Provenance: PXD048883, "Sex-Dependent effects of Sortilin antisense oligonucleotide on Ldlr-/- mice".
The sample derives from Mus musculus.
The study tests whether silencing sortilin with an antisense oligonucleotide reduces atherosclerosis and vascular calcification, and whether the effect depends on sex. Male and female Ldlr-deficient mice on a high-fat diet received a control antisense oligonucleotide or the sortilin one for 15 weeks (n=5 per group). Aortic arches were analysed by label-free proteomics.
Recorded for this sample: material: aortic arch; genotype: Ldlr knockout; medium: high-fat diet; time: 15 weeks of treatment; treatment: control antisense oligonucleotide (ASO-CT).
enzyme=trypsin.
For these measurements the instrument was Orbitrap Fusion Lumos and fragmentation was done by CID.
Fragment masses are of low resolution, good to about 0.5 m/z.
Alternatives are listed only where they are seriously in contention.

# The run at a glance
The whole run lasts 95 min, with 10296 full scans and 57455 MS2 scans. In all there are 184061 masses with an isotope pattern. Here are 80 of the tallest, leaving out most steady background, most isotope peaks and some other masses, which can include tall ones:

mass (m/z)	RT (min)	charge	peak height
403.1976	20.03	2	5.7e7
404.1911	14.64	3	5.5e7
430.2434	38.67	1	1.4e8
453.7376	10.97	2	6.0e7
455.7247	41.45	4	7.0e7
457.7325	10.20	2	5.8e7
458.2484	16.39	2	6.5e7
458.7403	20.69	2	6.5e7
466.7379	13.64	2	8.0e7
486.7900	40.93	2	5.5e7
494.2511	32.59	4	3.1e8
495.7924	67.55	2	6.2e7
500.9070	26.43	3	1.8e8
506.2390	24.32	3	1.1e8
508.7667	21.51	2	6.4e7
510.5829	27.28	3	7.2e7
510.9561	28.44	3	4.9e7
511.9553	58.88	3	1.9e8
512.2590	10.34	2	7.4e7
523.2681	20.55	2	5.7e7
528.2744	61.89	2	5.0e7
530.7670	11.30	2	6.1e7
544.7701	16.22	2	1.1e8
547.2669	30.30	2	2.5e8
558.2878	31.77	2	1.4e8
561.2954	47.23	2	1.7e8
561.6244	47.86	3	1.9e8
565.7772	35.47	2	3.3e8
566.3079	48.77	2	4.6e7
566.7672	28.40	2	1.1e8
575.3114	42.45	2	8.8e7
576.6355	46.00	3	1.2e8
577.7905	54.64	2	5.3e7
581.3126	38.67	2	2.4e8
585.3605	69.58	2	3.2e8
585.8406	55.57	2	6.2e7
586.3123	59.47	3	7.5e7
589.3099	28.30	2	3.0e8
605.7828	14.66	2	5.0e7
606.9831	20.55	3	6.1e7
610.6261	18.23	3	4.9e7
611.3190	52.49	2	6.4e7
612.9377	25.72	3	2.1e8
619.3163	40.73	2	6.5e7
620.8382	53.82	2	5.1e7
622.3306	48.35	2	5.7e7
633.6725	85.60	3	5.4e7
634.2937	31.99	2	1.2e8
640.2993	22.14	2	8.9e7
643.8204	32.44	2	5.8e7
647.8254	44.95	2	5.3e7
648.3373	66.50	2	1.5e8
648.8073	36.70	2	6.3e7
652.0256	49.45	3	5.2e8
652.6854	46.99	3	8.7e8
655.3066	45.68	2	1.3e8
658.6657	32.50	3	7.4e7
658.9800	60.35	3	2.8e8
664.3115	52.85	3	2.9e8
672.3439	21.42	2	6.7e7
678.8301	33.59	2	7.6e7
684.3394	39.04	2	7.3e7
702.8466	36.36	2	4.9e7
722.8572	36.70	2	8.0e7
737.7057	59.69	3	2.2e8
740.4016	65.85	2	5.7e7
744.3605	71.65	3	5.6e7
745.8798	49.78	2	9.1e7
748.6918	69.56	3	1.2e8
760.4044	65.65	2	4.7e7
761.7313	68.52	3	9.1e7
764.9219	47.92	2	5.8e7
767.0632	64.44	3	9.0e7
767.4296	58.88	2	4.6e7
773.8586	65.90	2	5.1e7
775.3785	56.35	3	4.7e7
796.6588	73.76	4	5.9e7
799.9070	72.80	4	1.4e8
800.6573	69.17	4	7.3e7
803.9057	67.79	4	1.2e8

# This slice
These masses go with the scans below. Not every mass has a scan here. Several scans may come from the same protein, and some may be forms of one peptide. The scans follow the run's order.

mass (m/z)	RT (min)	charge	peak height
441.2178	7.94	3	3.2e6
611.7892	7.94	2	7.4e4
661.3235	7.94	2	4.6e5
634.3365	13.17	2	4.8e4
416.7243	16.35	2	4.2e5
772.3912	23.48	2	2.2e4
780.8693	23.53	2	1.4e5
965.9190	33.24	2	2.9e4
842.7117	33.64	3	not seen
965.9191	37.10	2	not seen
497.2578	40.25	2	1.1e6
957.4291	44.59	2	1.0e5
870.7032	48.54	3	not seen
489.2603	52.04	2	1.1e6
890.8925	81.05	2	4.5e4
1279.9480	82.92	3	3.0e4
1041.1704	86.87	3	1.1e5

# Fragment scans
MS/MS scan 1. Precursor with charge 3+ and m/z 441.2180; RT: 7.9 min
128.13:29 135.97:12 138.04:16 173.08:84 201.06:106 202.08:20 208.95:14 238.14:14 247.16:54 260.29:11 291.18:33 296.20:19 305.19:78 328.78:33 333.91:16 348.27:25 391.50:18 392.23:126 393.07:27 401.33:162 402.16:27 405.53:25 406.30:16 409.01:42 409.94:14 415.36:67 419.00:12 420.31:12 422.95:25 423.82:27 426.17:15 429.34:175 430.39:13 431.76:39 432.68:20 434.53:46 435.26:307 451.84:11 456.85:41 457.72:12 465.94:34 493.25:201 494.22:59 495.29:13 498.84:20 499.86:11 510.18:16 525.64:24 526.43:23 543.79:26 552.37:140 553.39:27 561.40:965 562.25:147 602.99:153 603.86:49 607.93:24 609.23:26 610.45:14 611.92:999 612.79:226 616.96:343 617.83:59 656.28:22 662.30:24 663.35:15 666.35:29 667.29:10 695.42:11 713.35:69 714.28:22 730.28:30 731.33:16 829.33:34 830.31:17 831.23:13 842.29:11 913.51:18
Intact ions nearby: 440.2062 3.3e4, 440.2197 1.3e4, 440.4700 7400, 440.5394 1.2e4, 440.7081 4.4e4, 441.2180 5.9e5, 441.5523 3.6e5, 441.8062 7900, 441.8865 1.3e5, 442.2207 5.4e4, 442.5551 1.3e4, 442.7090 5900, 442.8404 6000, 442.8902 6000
Fragment annotation: y4 = 392.23 | y5 = 493.25 | y5^2 = 247.16 | y6 = 656.28 | y6^2 = 328.78 | y7 = 713.35 | y11^2 = 561.40 | y12^2 = 611.92 | b2 = 201.06 | b6 = 609.23 | b7 = 666.35 | b8 = 829.33 | b8^2 = 415.36 | b9^2 = 465.94 | y11-H2O^2 = 552.37 | y12-H2O^2 = 602.99 | b11-H2O^2 = 543.79 | a2 = 173.08 | precursor-H2O^3 = 435.26 | y4 M+1 = 393.07 | y5 M+1 = 494.22 | b7 M+1 = 667.29 | y7 M+1 = 714.28 | b8 M+1 = 830.31
Candidate: VTAHAEGYTSSAK
How sure: 99%

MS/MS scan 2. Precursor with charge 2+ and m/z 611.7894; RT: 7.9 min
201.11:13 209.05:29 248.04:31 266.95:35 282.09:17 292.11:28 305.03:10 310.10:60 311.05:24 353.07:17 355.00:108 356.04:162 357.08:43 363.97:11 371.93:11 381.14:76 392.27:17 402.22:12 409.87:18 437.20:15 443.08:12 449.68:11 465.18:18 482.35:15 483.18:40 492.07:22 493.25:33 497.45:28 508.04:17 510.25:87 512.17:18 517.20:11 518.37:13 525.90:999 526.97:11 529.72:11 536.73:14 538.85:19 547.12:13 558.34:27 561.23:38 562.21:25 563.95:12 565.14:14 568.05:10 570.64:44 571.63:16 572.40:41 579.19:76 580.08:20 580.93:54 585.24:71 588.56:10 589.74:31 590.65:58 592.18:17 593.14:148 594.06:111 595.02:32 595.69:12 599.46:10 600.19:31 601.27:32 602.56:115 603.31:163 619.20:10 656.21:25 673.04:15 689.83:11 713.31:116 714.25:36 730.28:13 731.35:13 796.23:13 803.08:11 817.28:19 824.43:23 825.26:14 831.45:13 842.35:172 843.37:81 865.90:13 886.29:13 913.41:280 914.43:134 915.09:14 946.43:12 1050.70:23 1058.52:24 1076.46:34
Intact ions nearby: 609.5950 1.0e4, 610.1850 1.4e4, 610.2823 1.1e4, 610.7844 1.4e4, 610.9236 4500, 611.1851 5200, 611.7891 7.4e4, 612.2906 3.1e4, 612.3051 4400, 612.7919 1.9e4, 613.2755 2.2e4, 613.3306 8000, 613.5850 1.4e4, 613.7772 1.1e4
Compared with scan 1, the neutral mass is about 99.07 Da lighter. The two peak together, so the shorter may have broken off the longer in the ion source. Recurring here: that scan's y5, y6, y7 and y11^2. Moved by the same mass: that scan's b6 to 510.25 (b5 here).
Fragment annotation: y5 = 493.25 | y6 = 656.21 | y7 = 713.31 | y8 = 842.35 | y9 = 913.41 | y10^2 = 525.90 | y11^2 = 561.23 | b3 = 310.10 | b4 = 381.14 | b5 = 510.25 | b11 = 1076.46 | y8-H2O = 824.43 | b3-H2O = 292.11 | b11-H2O = 1058.52 | precursor-H2O^2 = 602.56 | y7 M+1 = 714.25 | y8-H2O M+1 = 825.26 | y8 M+1 = 843.37 | y9 M+1 = 914.43
Candidate: TAHAEGYTSSAK
How sure: 99%

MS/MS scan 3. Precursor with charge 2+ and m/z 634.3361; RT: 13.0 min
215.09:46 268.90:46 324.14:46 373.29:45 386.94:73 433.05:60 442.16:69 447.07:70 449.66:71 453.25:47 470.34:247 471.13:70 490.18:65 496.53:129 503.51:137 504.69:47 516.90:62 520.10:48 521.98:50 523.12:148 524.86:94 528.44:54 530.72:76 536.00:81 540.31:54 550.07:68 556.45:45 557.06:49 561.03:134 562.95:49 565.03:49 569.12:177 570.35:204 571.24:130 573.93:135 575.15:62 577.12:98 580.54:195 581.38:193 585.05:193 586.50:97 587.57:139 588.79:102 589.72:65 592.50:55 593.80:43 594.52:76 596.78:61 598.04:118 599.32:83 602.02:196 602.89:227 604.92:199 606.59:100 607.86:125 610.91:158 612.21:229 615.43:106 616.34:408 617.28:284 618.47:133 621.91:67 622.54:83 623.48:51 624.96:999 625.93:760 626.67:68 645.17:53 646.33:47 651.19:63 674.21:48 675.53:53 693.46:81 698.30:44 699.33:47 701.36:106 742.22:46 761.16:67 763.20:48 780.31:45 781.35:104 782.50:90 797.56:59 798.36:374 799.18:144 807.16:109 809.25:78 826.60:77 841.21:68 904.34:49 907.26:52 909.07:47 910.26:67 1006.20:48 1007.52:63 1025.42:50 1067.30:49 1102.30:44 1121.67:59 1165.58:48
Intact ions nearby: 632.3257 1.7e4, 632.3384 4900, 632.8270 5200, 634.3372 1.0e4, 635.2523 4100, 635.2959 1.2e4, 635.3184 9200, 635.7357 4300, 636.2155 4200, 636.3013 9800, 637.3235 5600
Fragment annotation: y3 = 373.29 | y4 = 470.34 | y5 = 569.12 | y6 = 698.30 | y7 = 797.56 | b5 = 570.35 | b6 = 699.33 | b7 = 798.36 | b7-NH3 = 781.35 | precursor-H2O^2 = 624.96 | b7 M+1 = 799.18
Candidate: QRADVEVPPEK
How sure: 99%

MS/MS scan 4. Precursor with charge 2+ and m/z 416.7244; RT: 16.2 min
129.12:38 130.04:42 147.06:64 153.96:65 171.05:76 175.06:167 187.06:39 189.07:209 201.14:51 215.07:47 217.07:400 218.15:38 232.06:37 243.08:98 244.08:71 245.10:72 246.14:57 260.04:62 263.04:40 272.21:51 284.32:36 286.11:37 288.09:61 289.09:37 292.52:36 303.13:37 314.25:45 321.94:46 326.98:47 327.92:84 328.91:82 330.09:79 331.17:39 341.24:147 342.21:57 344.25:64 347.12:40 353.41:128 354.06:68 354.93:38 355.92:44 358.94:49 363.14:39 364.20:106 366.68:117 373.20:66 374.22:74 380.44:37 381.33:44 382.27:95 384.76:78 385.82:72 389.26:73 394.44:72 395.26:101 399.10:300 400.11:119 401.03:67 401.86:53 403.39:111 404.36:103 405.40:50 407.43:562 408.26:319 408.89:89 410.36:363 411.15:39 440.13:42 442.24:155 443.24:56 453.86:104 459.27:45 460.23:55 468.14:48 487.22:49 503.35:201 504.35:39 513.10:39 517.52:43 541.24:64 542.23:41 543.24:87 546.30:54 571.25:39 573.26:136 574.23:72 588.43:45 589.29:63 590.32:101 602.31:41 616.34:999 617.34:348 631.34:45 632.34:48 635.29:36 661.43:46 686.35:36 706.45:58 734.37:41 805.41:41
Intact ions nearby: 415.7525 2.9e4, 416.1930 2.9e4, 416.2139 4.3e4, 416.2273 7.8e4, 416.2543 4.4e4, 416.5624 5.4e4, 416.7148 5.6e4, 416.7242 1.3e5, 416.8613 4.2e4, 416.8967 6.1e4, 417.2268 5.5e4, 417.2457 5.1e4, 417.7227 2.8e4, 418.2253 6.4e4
Fragment annotation: y1 = 147.06 | y3 = 374.22 | y4 = 503.35 | y5 = 616.34 | b2 = 217.07 | b4 = 459.27 | b5 = 573.26 | b6 = 686.35 | a2 = 189.07 | y2-NH3 or y4-H2O^2 = 243.08 | precursor-H2O^2 = 407.43 | y4 M+1 = 504.35 | y5 M+1 = 617.34
Candidate: SELENIK
How sure: 85%
Lower-ranked matches: something unlisted (15%)

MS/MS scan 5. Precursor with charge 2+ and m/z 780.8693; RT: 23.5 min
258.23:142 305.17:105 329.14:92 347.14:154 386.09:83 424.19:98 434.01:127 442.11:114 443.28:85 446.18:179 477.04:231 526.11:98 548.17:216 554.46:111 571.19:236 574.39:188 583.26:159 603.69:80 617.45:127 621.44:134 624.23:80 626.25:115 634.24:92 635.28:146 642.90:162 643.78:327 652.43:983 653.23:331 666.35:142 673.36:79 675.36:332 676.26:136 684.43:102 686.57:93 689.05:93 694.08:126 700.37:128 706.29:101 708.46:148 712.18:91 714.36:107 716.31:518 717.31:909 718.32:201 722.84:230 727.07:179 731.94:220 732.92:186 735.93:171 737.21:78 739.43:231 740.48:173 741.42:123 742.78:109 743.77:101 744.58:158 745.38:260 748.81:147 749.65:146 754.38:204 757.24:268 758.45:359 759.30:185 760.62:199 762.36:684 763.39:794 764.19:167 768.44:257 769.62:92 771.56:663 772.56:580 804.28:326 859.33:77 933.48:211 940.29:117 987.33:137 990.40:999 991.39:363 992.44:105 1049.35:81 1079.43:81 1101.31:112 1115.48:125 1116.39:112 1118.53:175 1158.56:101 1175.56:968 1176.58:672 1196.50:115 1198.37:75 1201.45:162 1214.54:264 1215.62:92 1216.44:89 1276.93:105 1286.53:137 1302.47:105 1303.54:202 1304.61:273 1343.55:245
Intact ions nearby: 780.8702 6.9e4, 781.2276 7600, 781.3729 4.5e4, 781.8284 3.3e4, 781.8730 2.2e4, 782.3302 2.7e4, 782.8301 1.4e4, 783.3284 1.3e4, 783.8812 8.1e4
Fragment annotation: y3 = 347.14 | y4 = 446.18 | y5 = 574.39 | y6 = 675.36 | y7 = 804.28 | y8 = 933.48 | y9 = 990.40 | y10 = 1118.53 | y11 = 1175.56 | y12 = 1303.54 | y12^2 = 652.43 | y13^2 = 745.38 | b3 = 386.09 | b5 = 571.19 | b7 = 757.24 | b9 = 987.33 | b10 = 1115.48 | b11 = 1214.54 | b12 = 1343.55 | y3-H2O = 329.14 | y12-NH3 = 1286.53 | b11-H2O = 1196.50 | precursor-H2O^2 = 771.56 | y6 M+1 = 676.26 | y9 M+1 = 991.39 | b10 M+1 = 1116.39 | y11 M+1 = 1176.58 | b11 M+1 = 1215.62
Candidate: AWQGQGEETQVEAK
How sure: 99%

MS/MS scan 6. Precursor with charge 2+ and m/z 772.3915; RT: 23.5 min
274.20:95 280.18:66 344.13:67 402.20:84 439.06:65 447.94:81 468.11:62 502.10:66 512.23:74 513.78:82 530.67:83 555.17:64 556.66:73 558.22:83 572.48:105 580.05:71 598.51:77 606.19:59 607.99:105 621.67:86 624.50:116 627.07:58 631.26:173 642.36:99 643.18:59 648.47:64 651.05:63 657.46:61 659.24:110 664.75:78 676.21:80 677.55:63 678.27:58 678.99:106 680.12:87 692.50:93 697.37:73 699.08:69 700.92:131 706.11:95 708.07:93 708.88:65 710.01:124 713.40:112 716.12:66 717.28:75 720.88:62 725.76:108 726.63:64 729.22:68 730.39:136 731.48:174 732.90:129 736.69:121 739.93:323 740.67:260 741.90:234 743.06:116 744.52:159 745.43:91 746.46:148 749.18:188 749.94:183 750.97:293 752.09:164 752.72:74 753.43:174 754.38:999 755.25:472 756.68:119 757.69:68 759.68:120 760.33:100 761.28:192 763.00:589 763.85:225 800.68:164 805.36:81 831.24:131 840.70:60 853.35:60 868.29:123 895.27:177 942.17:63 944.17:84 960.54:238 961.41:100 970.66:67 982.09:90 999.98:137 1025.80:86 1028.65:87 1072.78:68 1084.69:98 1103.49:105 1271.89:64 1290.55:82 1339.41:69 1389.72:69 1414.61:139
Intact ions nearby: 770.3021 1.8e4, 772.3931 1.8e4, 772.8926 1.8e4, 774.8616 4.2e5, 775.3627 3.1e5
Fragment annotation: y2 = 274.20 | y3 = 402.20 | y5 = 631.26 | y6 = 730.39 | y7 = 831.24 | y8 = 960.54 | y11 = 1290.55 | y12 = 1389.72 | b7 = 713.40 | b10 = 1028.65 | precursor-H2O^2 = 763.00 | y8 M+1 = 961.41
Candidate: GPVTTQETVDNQVR
How sure: 90%

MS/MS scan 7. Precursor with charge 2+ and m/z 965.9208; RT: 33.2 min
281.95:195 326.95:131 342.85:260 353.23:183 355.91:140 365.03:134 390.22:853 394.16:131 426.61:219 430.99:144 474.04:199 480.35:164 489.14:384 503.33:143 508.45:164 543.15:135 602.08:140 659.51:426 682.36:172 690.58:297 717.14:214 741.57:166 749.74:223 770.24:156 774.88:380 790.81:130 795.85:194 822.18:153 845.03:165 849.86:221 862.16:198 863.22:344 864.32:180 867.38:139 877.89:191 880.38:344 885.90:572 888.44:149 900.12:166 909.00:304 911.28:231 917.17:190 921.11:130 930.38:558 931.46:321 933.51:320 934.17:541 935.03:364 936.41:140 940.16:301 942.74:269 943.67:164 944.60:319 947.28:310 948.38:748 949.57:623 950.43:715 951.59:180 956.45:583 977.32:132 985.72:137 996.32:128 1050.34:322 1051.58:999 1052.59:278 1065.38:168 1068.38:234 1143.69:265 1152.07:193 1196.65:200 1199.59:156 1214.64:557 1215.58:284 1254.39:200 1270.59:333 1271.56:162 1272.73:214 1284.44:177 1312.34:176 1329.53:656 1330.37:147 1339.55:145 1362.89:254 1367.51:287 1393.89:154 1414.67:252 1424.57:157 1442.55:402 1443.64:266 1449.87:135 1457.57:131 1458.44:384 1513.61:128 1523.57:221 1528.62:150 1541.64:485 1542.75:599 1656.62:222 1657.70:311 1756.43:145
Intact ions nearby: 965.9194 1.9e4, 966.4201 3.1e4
Fragment annotation: y4 = 390.22 | y5 = 489.14 | y7 = 659.51 | y10 = 950.43 | y11 = 1051.58 | y12 = 1214.64 | y14 = 1457.57 | y15 = 1528.62 | y17^2 = 909.00 | b5 = 474.04 | b7 = 717.14 | b8 = 880.38 | b10 = 1068.38 | b14 = 1442.55 | b15 = 1541.64 | y12-H2O = 1196.65 | b10-H2O = 1050.34 | b12-H2O = 1254.39 | b14-H2O = 1424.57 | b15-H2O = 1523.57 | b6 or y6 = 602.08 | y9 or b8-NH3 = 863.22 | y13 or b13 = 1329.53 | b16 or y16 = 1656.62 | y10 M+1 = 951.59 | y11 M+1 = 1052.59 | y12 M+1 = 1215.58 | b14 M+1 = 1443.64
Candidate: GGC(cam)QAQDYTSGM(ox)GIVN(deam)GAK
How sure: 90%

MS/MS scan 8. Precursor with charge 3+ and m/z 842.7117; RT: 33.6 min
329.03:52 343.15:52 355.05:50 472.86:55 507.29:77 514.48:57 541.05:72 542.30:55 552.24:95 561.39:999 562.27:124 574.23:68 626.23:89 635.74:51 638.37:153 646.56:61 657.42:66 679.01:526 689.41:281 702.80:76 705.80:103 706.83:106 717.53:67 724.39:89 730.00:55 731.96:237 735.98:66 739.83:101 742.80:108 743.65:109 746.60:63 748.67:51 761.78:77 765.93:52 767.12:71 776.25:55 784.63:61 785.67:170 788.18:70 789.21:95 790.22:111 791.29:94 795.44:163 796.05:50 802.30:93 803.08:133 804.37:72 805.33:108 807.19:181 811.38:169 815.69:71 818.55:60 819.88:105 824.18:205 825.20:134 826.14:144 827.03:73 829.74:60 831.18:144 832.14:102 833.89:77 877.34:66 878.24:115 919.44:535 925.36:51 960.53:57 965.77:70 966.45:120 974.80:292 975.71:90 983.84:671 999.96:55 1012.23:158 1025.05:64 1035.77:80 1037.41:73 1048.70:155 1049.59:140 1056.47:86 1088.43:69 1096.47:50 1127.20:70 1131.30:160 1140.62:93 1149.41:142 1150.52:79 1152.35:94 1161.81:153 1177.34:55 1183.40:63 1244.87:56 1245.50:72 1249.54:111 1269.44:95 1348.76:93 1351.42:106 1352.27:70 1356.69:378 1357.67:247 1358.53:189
Fragment annotation: y5 = 561.39 | y6 = 689.41 | y7 = 790.22 | y8 = 919.44 | y9 = 1048.70 | y10 = 1149.41 | y12 = 1348.76 | b7 = 877.34 | b11 = 1249.54 | b13^2 = 739.83 | b14^2 = 804.37 | b17^2 = 983.84 | b14-H2O^2 = 795.44 | y5 M+1 = 562.27 | y10 M+1 = 1150.52
Candidate: KPFM(ox)LDEEGDAQTEETQPSETK
How sure: 99%

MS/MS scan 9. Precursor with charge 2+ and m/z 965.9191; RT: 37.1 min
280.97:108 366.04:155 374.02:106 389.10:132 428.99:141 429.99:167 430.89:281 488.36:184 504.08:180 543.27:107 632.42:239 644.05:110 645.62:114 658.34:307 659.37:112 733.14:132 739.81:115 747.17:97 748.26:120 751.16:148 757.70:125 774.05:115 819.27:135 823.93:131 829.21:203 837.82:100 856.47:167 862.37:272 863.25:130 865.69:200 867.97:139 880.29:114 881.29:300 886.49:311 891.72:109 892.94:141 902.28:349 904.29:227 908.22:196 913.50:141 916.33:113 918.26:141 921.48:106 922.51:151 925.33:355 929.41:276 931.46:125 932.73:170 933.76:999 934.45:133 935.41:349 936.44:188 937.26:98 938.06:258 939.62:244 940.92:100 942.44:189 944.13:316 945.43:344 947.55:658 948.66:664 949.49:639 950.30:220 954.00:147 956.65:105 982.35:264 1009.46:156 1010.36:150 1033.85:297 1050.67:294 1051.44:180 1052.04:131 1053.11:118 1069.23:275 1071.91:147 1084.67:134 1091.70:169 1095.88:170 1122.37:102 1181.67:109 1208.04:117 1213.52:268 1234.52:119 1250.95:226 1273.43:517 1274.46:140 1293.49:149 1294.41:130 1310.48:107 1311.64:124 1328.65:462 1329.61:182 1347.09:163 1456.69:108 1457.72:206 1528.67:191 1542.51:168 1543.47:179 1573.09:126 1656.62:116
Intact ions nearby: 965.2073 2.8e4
Fragment annotation: y4 = 389.10 | y5 = 488.36 | y7 = 658.34 | y9 = 862.37 | y10 = 949.49 | y12 = 1213.52 | y13 = 1328.65 | y14 = 1457.72 | y15 = 1528.67 | b8 = 881.29 | b9 = 982.35 | b12 = 1273.43 | b15 = 1542.51 | b16 = 1656.62 | y10-H2O = 931.46 | y7 M+1 = 659.37 | y10 M+1 = 950.30 | b12 M+1 = 1274.46 | y13 M+1 = 1329.61 | b15 M+1 = 1543.47
Candidate: GGC(cam)QAQ(deam)DYTSGM(ox)GIVNGAK
How sure: 75%
Lower-ranked matches: GGC(cam)Q(deam)AQDYTSGM(ox)GIVNGAK (20%)
These differ only in where the modification sits.

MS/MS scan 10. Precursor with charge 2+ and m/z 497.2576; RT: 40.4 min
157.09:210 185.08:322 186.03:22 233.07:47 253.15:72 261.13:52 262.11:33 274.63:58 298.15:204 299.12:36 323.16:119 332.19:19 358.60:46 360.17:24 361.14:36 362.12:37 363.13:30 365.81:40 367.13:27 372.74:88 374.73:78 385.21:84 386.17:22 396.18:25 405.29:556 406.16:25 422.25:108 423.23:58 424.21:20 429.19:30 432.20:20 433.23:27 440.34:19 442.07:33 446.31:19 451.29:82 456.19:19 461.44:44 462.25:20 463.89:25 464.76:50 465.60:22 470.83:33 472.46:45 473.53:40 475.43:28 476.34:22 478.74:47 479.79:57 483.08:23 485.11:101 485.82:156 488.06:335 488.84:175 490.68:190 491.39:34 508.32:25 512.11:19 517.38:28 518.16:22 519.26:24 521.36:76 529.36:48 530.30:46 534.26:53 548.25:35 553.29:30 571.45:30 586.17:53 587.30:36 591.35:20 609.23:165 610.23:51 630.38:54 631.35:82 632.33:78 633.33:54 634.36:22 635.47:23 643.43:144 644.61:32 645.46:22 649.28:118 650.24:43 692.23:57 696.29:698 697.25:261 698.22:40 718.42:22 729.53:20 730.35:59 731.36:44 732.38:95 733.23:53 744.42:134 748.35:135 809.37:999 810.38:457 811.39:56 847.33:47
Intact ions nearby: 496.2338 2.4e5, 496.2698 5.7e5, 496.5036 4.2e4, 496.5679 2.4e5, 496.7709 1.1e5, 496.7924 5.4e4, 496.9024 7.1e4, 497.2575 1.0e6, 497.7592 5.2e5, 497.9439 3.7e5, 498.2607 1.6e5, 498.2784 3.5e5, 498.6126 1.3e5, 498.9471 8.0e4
Fragment annotation: y4 = 609.23 | y5 = 696.29 | y6 = 809.37 | y6^2 = 405.29 | b2 = 185.08 | b3 = 298.15 | b4 = 385.21 | b6 = 718.42 | b7 = 847.33 | b5-H2O = 553.29 | a2 = 157.09 | precursor-H2O^2 = 488.06 | b4 M+1 = 386.17 | y4 M+1 = 610.23 | y5 M+1 = 697.25 | y6 M+1 = 810.38
Candidate: AIISWM(ox)EK
How sure: 99%

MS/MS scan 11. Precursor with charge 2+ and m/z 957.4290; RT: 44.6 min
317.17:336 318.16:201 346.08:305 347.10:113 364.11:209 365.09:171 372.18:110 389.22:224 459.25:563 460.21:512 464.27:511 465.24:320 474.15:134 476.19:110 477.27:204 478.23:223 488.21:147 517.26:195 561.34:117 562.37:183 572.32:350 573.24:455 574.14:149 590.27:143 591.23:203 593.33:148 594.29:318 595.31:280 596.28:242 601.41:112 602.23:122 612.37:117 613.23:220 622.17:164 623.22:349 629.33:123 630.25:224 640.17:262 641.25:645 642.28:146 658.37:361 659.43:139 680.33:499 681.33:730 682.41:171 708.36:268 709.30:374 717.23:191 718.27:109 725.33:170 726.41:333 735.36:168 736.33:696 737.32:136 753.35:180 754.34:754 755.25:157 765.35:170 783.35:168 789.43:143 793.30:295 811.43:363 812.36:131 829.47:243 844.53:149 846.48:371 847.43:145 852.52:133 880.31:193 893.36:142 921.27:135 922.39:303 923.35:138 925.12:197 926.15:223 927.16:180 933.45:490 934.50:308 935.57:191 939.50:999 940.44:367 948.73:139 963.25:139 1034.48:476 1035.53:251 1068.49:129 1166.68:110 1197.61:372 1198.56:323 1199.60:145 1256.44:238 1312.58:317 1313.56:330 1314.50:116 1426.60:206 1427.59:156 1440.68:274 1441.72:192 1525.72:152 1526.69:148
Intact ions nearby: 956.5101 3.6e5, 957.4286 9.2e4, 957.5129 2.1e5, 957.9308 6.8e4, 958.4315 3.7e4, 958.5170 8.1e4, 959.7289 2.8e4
Relative to scan 7, the neutral mass is about 16.98 Da lighter. Recurring here: that scan's b5, b7, b8 and b10. Moved by the same mass: scan 7's y10 to 933.45, y11 to 1034.48, y12 to 1197.61, y14 to 1440.68.
Fragment annotation: y4 = 389.22 | y5 = 488.21 | y6 = 601.41 | y7 = 658.37 | y8 = 789.43 | y9 = 846.48 | y10 = 933.45 | y11 = 1034.48 | y12 = 1197.61 | y13 = 1312.58 | y14 = 1440.68 | b5 = 474.15 | b6 = 602.23 | b7 = 717.23 | b8 = 880.31 | b10 = 1068.49 | b12 = 1256.44 | b13 = 1313.56 | b14 = 1426.60 | b15 = 1525.72 | y4-NH3 = 372.18 | y9-NH3 = 829.47 | y7 M+1 = 659.43 | b7 M+1 = 718.27 | y9 M+1 = 847.43 | y10 M+1 = 934.50 | y11 M+1 = 1035.53 | y12 M+1 = 1198.56 | b13 M+1 = 1314.50 | b14 M+1 = 1427.59 | y14 M+1 = 1441.72 | b15 M+1 = 1526.69
Candidate: GGC(cam)QAQDYTSGMGIVNGAK
How sure: 99%

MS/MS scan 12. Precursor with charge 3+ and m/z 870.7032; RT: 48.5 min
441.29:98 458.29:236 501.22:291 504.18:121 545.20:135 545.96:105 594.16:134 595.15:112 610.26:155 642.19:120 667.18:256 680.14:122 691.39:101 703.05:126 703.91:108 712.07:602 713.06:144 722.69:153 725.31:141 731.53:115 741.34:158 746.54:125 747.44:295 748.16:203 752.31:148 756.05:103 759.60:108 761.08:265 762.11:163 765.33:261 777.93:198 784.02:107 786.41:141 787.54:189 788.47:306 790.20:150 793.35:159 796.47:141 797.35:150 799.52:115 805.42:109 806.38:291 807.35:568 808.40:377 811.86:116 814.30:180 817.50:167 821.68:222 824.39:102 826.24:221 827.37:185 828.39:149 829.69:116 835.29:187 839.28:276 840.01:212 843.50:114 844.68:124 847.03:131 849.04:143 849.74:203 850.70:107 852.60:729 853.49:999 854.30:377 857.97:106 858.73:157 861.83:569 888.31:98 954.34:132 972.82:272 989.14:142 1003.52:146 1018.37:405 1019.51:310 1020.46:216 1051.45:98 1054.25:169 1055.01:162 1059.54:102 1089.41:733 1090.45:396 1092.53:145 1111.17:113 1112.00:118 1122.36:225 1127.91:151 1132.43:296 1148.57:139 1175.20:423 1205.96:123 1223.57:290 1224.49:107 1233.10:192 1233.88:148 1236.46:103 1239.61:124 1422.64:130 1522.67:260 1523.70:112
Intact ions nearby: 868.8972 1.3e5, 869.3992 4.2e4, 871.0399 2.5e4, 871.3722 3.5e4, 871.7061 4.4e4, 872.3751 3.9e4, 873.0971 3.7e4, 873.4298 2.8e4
Fragment annotation: y4 = 504.18 | y5 = 667.18 | y6 = 814.30 | y8 = 1018.37 | y9 = 1089.41 | b5 = 594.16 | b9 = 1122.36 | b13 = 1422.64 | b13^2 = 712.07 | b19^2 = 1054.25 | b20^2 = 1111.17 | b21^2 = 1175.20 | y8 M+1 = 1019.51 | y9 M+1 = 1090.45
Candidate: VTYMVHDFEEGGGVAM(ox)GM(ox)YNQDK
How sure: 99%

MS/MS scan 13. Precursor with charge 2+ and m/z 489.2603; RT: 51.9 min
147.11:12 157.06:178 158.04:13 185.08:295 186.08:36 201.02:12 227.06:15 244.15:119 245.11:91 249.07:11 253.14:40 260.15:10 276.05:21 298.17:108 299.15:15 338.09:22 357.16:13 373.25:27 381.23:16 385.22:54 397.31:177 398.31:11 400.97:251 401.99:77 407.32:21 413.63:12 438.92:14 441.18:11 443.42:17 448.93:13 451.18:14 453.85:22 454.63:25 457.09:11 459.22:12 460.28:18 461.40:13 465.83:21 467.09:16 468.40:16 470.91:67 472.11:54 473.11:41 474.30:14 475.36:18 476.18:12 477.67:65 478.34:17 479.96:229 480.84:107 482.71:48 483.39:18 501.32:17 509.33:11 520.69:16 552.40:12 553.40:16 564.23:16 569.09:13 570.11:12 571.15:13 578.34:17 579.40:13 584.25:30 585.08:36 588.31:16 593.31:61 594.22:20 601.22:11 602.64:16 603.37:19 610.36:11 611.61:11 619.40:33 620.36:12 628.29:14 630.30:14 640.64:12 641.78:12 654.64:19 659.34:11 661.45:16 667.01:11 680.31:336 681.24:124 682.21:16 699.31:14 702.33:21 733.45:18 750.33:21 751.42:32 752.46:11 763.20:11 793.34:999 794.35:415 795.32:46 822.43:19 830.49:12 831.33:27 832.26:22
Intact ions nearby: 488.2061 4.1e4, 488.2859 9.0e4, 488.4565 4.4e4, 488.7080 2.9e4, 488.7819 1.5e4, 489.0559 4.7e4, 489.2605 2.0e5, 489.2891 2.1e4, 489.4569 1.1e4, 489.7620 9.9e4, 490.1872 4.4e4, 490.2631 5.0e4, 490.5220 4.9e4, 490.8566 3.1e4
Relative to scan 10, the neutral mass is about 15.99 Da lighter. The peaks in common include scan 10's b2, b3 and b4. Moved by the same mass: scan 10's b6 to 702.33, b7 to 831.33, y4 to 593.31, y5 to 680.31, y6 to 793.34.
Fragment annotation: y2 = 276.05 | y4 = 593.31 | y5 = 680.31 | y6 = 793.34 | y6^2 = 397.31 | y7^2 = 453.85 | b2 = 185.08 | b3 = 298.17 | b4 = 385.22 | b6 = 702.33 | b7 = 831.33 | a2 = 157.06 | precursor-H2O^2 = 479.96 | y4 M+1 = 594.22 | y5 M+1 = 681.24 | y6 M+1 = 794.35
Candidate: AIISWMEK
How sure: 99%

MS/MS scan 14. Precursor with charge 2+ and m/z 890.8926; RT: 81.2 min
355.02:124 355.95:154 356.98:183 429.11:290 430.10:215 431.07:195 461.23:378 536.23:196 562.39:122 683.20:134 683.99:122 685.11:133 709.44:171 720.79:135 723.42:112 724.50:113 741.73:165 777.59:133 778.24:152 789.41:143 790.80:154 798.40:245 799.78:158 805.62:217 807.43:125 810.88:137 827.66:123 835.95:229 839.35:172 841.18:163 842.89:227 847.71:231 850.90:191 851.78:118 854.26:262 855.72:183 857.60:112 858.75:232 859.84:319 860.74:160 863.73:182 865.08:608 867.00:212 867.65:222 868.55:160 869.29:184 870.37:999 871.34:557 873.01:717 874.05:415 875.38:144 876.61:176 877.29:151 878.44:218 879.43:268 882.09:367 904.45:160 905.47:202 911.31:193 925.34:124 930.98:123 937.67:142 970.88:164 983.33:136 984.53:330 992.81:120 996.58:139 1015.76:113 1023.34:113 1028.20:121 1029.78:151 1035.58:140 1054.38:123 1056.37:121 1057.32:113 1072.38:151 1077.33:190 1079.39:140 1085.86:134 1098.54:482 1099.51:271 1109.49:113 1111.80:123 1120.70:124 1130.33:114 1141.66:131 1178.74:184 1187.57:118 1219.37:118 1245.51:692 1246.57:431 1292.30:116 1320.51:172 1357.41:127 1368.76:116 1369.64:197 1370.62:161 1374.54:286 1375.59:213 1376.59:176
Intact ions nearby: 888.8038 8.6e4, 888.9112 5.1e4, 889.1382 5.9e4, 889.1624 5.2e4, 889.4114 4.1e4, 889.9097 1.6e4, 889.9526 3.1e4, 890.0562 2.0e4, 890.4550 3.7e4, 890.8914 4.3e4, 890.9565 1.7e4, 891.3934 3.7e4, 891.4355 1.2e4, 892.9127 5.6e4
Fragment annotation: none made
Candidate: no confident match

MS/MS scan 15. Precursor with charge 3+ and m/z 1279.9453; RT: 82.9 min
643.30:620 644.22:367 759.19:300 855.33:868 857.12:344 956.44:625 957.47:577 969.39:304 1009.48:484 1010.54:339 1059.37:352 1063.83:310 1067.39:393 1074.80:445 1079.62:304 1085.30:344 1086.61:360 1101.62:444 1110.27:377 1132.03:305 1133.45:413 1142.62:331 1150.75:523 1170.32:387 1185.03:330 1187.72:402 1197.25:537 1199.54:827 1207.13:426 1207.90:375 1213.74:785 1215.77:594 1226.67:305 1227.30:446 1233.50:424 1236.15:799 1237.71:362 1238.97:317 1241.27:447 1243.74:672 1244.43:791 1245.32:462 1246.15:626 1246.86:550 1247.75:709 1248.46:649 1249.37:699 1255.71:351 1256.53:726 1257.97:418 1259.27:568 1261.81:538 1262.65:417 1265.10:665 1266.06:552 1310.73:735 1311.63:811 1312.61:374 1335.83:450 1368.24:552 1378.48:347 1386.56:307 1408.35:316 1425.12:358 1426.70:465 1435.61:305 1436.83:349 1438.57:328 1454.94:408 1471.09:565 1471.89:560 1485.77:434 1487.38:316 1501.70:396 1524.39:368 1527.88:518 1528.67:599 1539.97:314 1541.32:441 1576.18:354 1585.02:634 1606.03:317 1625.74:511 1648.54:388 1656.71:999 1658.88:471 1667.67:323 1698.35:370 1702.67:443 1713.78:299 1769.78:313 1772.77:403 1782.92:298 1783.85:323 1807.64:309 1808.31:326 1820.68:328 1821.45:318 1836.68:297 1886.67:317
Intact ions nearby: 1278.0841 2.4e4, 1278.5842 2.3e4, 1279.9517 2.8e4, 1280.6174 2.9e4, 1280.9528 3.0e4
Fragment annotation: y5 = 643.30 | y7 = 855.33 | y8 = 956.44 | y15 = 1656.71 | y17 = 1886.67 | y23^2 = 1243.74 | y25^2 = 1335.83 | y27^2 = 1435.61 | y28^2 = 1471.09 | y29^2 = 1527.88 | y31^2 = 1648.54
Candidate: TPSQEQLLAEALAAARGEDDDGVSEAQETPDHAIFR
How sure: 90%

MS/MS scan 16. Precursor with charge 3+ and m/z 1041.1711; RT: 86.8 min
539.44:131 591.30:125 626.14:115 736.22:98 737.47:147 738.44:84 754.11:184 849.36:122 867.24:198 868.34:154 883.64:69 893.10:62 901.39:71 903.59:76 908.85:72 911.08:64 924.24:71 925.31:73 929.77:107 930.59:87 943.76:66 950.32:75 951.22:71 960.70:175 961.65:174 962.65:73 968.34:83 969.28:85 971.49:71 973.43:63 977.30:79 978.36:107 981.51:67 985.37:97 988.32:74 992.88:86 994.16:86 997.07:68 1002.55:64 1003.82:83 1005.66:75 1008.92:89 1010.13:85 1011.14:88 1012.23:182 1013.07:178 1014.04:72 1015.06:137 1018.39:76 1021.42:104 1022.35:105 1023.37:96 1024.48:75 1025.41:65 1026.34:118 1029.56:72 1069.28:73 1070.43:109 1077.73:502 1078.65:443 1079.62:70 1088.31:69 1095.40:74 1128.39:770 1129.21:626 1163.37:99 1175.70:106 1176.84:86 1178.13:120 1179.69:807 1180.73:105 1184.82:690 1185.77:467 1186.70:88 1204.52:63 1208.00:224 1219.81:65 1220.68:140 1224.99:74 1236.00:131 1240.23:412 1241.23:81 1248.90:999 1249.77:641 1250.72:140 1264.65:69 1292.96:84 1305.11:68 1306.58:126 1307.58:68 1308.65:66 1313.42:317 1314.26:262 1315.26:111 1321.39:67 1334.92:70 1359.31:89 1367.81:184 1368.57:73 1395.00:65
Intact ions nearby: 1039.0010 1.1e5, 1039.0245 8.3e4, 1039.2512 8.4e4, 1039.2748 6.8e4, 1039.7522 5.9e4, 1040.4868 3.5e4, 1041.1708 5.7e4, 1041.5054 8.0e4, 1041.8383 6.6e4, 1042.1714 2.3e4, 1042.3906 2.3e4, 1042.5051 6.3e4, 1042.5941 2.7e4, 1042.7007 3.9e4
Fragment annotation: y6 = 737.47 | y8 = 981.51 | y10 = 1179.69 | y21^2 = 1128.39 | y23^2 = 1220.68 | y25^2 = 1313.42 | b25^2 = 1292.96 | y6 M+1 = 738.44 | y10 M+1 = 1180.73
Candidate: C(cam)GDYEGALTAYTQALSLGATPQ(deam)DQAILHR
How sure: 50%
Lower-ranked matches: C(cam)GDYEGALTAYTQALSLGATPQDQ(deam)AILHR (30%); something unlisted (20%)
These differ only in where the modification sits.

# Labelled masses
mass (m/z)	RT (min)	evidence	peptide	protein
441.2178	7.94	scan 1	VTAHAEGYTSSAK	Aebp1
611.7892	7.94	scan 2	TAHAEGYTSSAK	Aebp1
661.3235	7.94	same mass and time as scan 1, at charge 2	VTAHAEGYTSSAK	Aebp1
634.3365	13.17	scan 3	QRADVEVPPEK	Aebp1
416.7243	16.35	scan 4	SELENIK	-
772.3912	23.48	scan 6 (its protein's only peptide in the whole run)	GPVTTQETVDNQVR	Dlc1 (rests on one peptide)
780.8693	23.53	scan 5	AWQGQGEETQVEAK	Aebp1
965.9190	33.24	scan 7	GGC(cam)QAQDYTSGM(ox)GIVN(deam)GAK	Aebp1
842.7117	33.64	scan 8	KPFM(ox)LDEEGDAQTEETQPSETK	Eif2s2
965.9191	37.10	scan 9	GGC(cam)QAQ(deam)DYTSGM(ox)GIVNGAK (site uncertain)	Aebp1
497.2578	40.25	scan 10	AIISWM(ox)EK	Aebp1
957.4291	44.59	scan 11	GGC(cam)QAQDYTSGMGIVNGAK	Aebp1
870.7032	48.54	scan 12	VTYMVHDFEEGGGVAM(ox)GM(ox)YNQDK	Idh1
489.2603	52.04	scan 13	AIISWMEK	Aebp1
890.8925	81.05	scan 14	unlabelled	-
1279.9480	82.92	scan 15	TPSQEQLLAEALAAARGEDDDGVSEAQETPDHAIFR	Aebp1
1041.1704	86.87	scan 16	C(cam)GDYEGALTAYTQALSLGATPQ(deam)DQAILHR (only a guess)	Unc45a, if the peptide is right

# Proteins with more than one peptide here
- Scans 1, 2, 3, 5, 7, 9, 10, 11, 13 and 15: 7 peptides of Adipocyte enhancer-binding protein 1 (Aebp1, Q640N1). These scans cover residues 77-87, 202-215, 737-744, 769-804, 823-841 and 944-956 of its 1128 residues.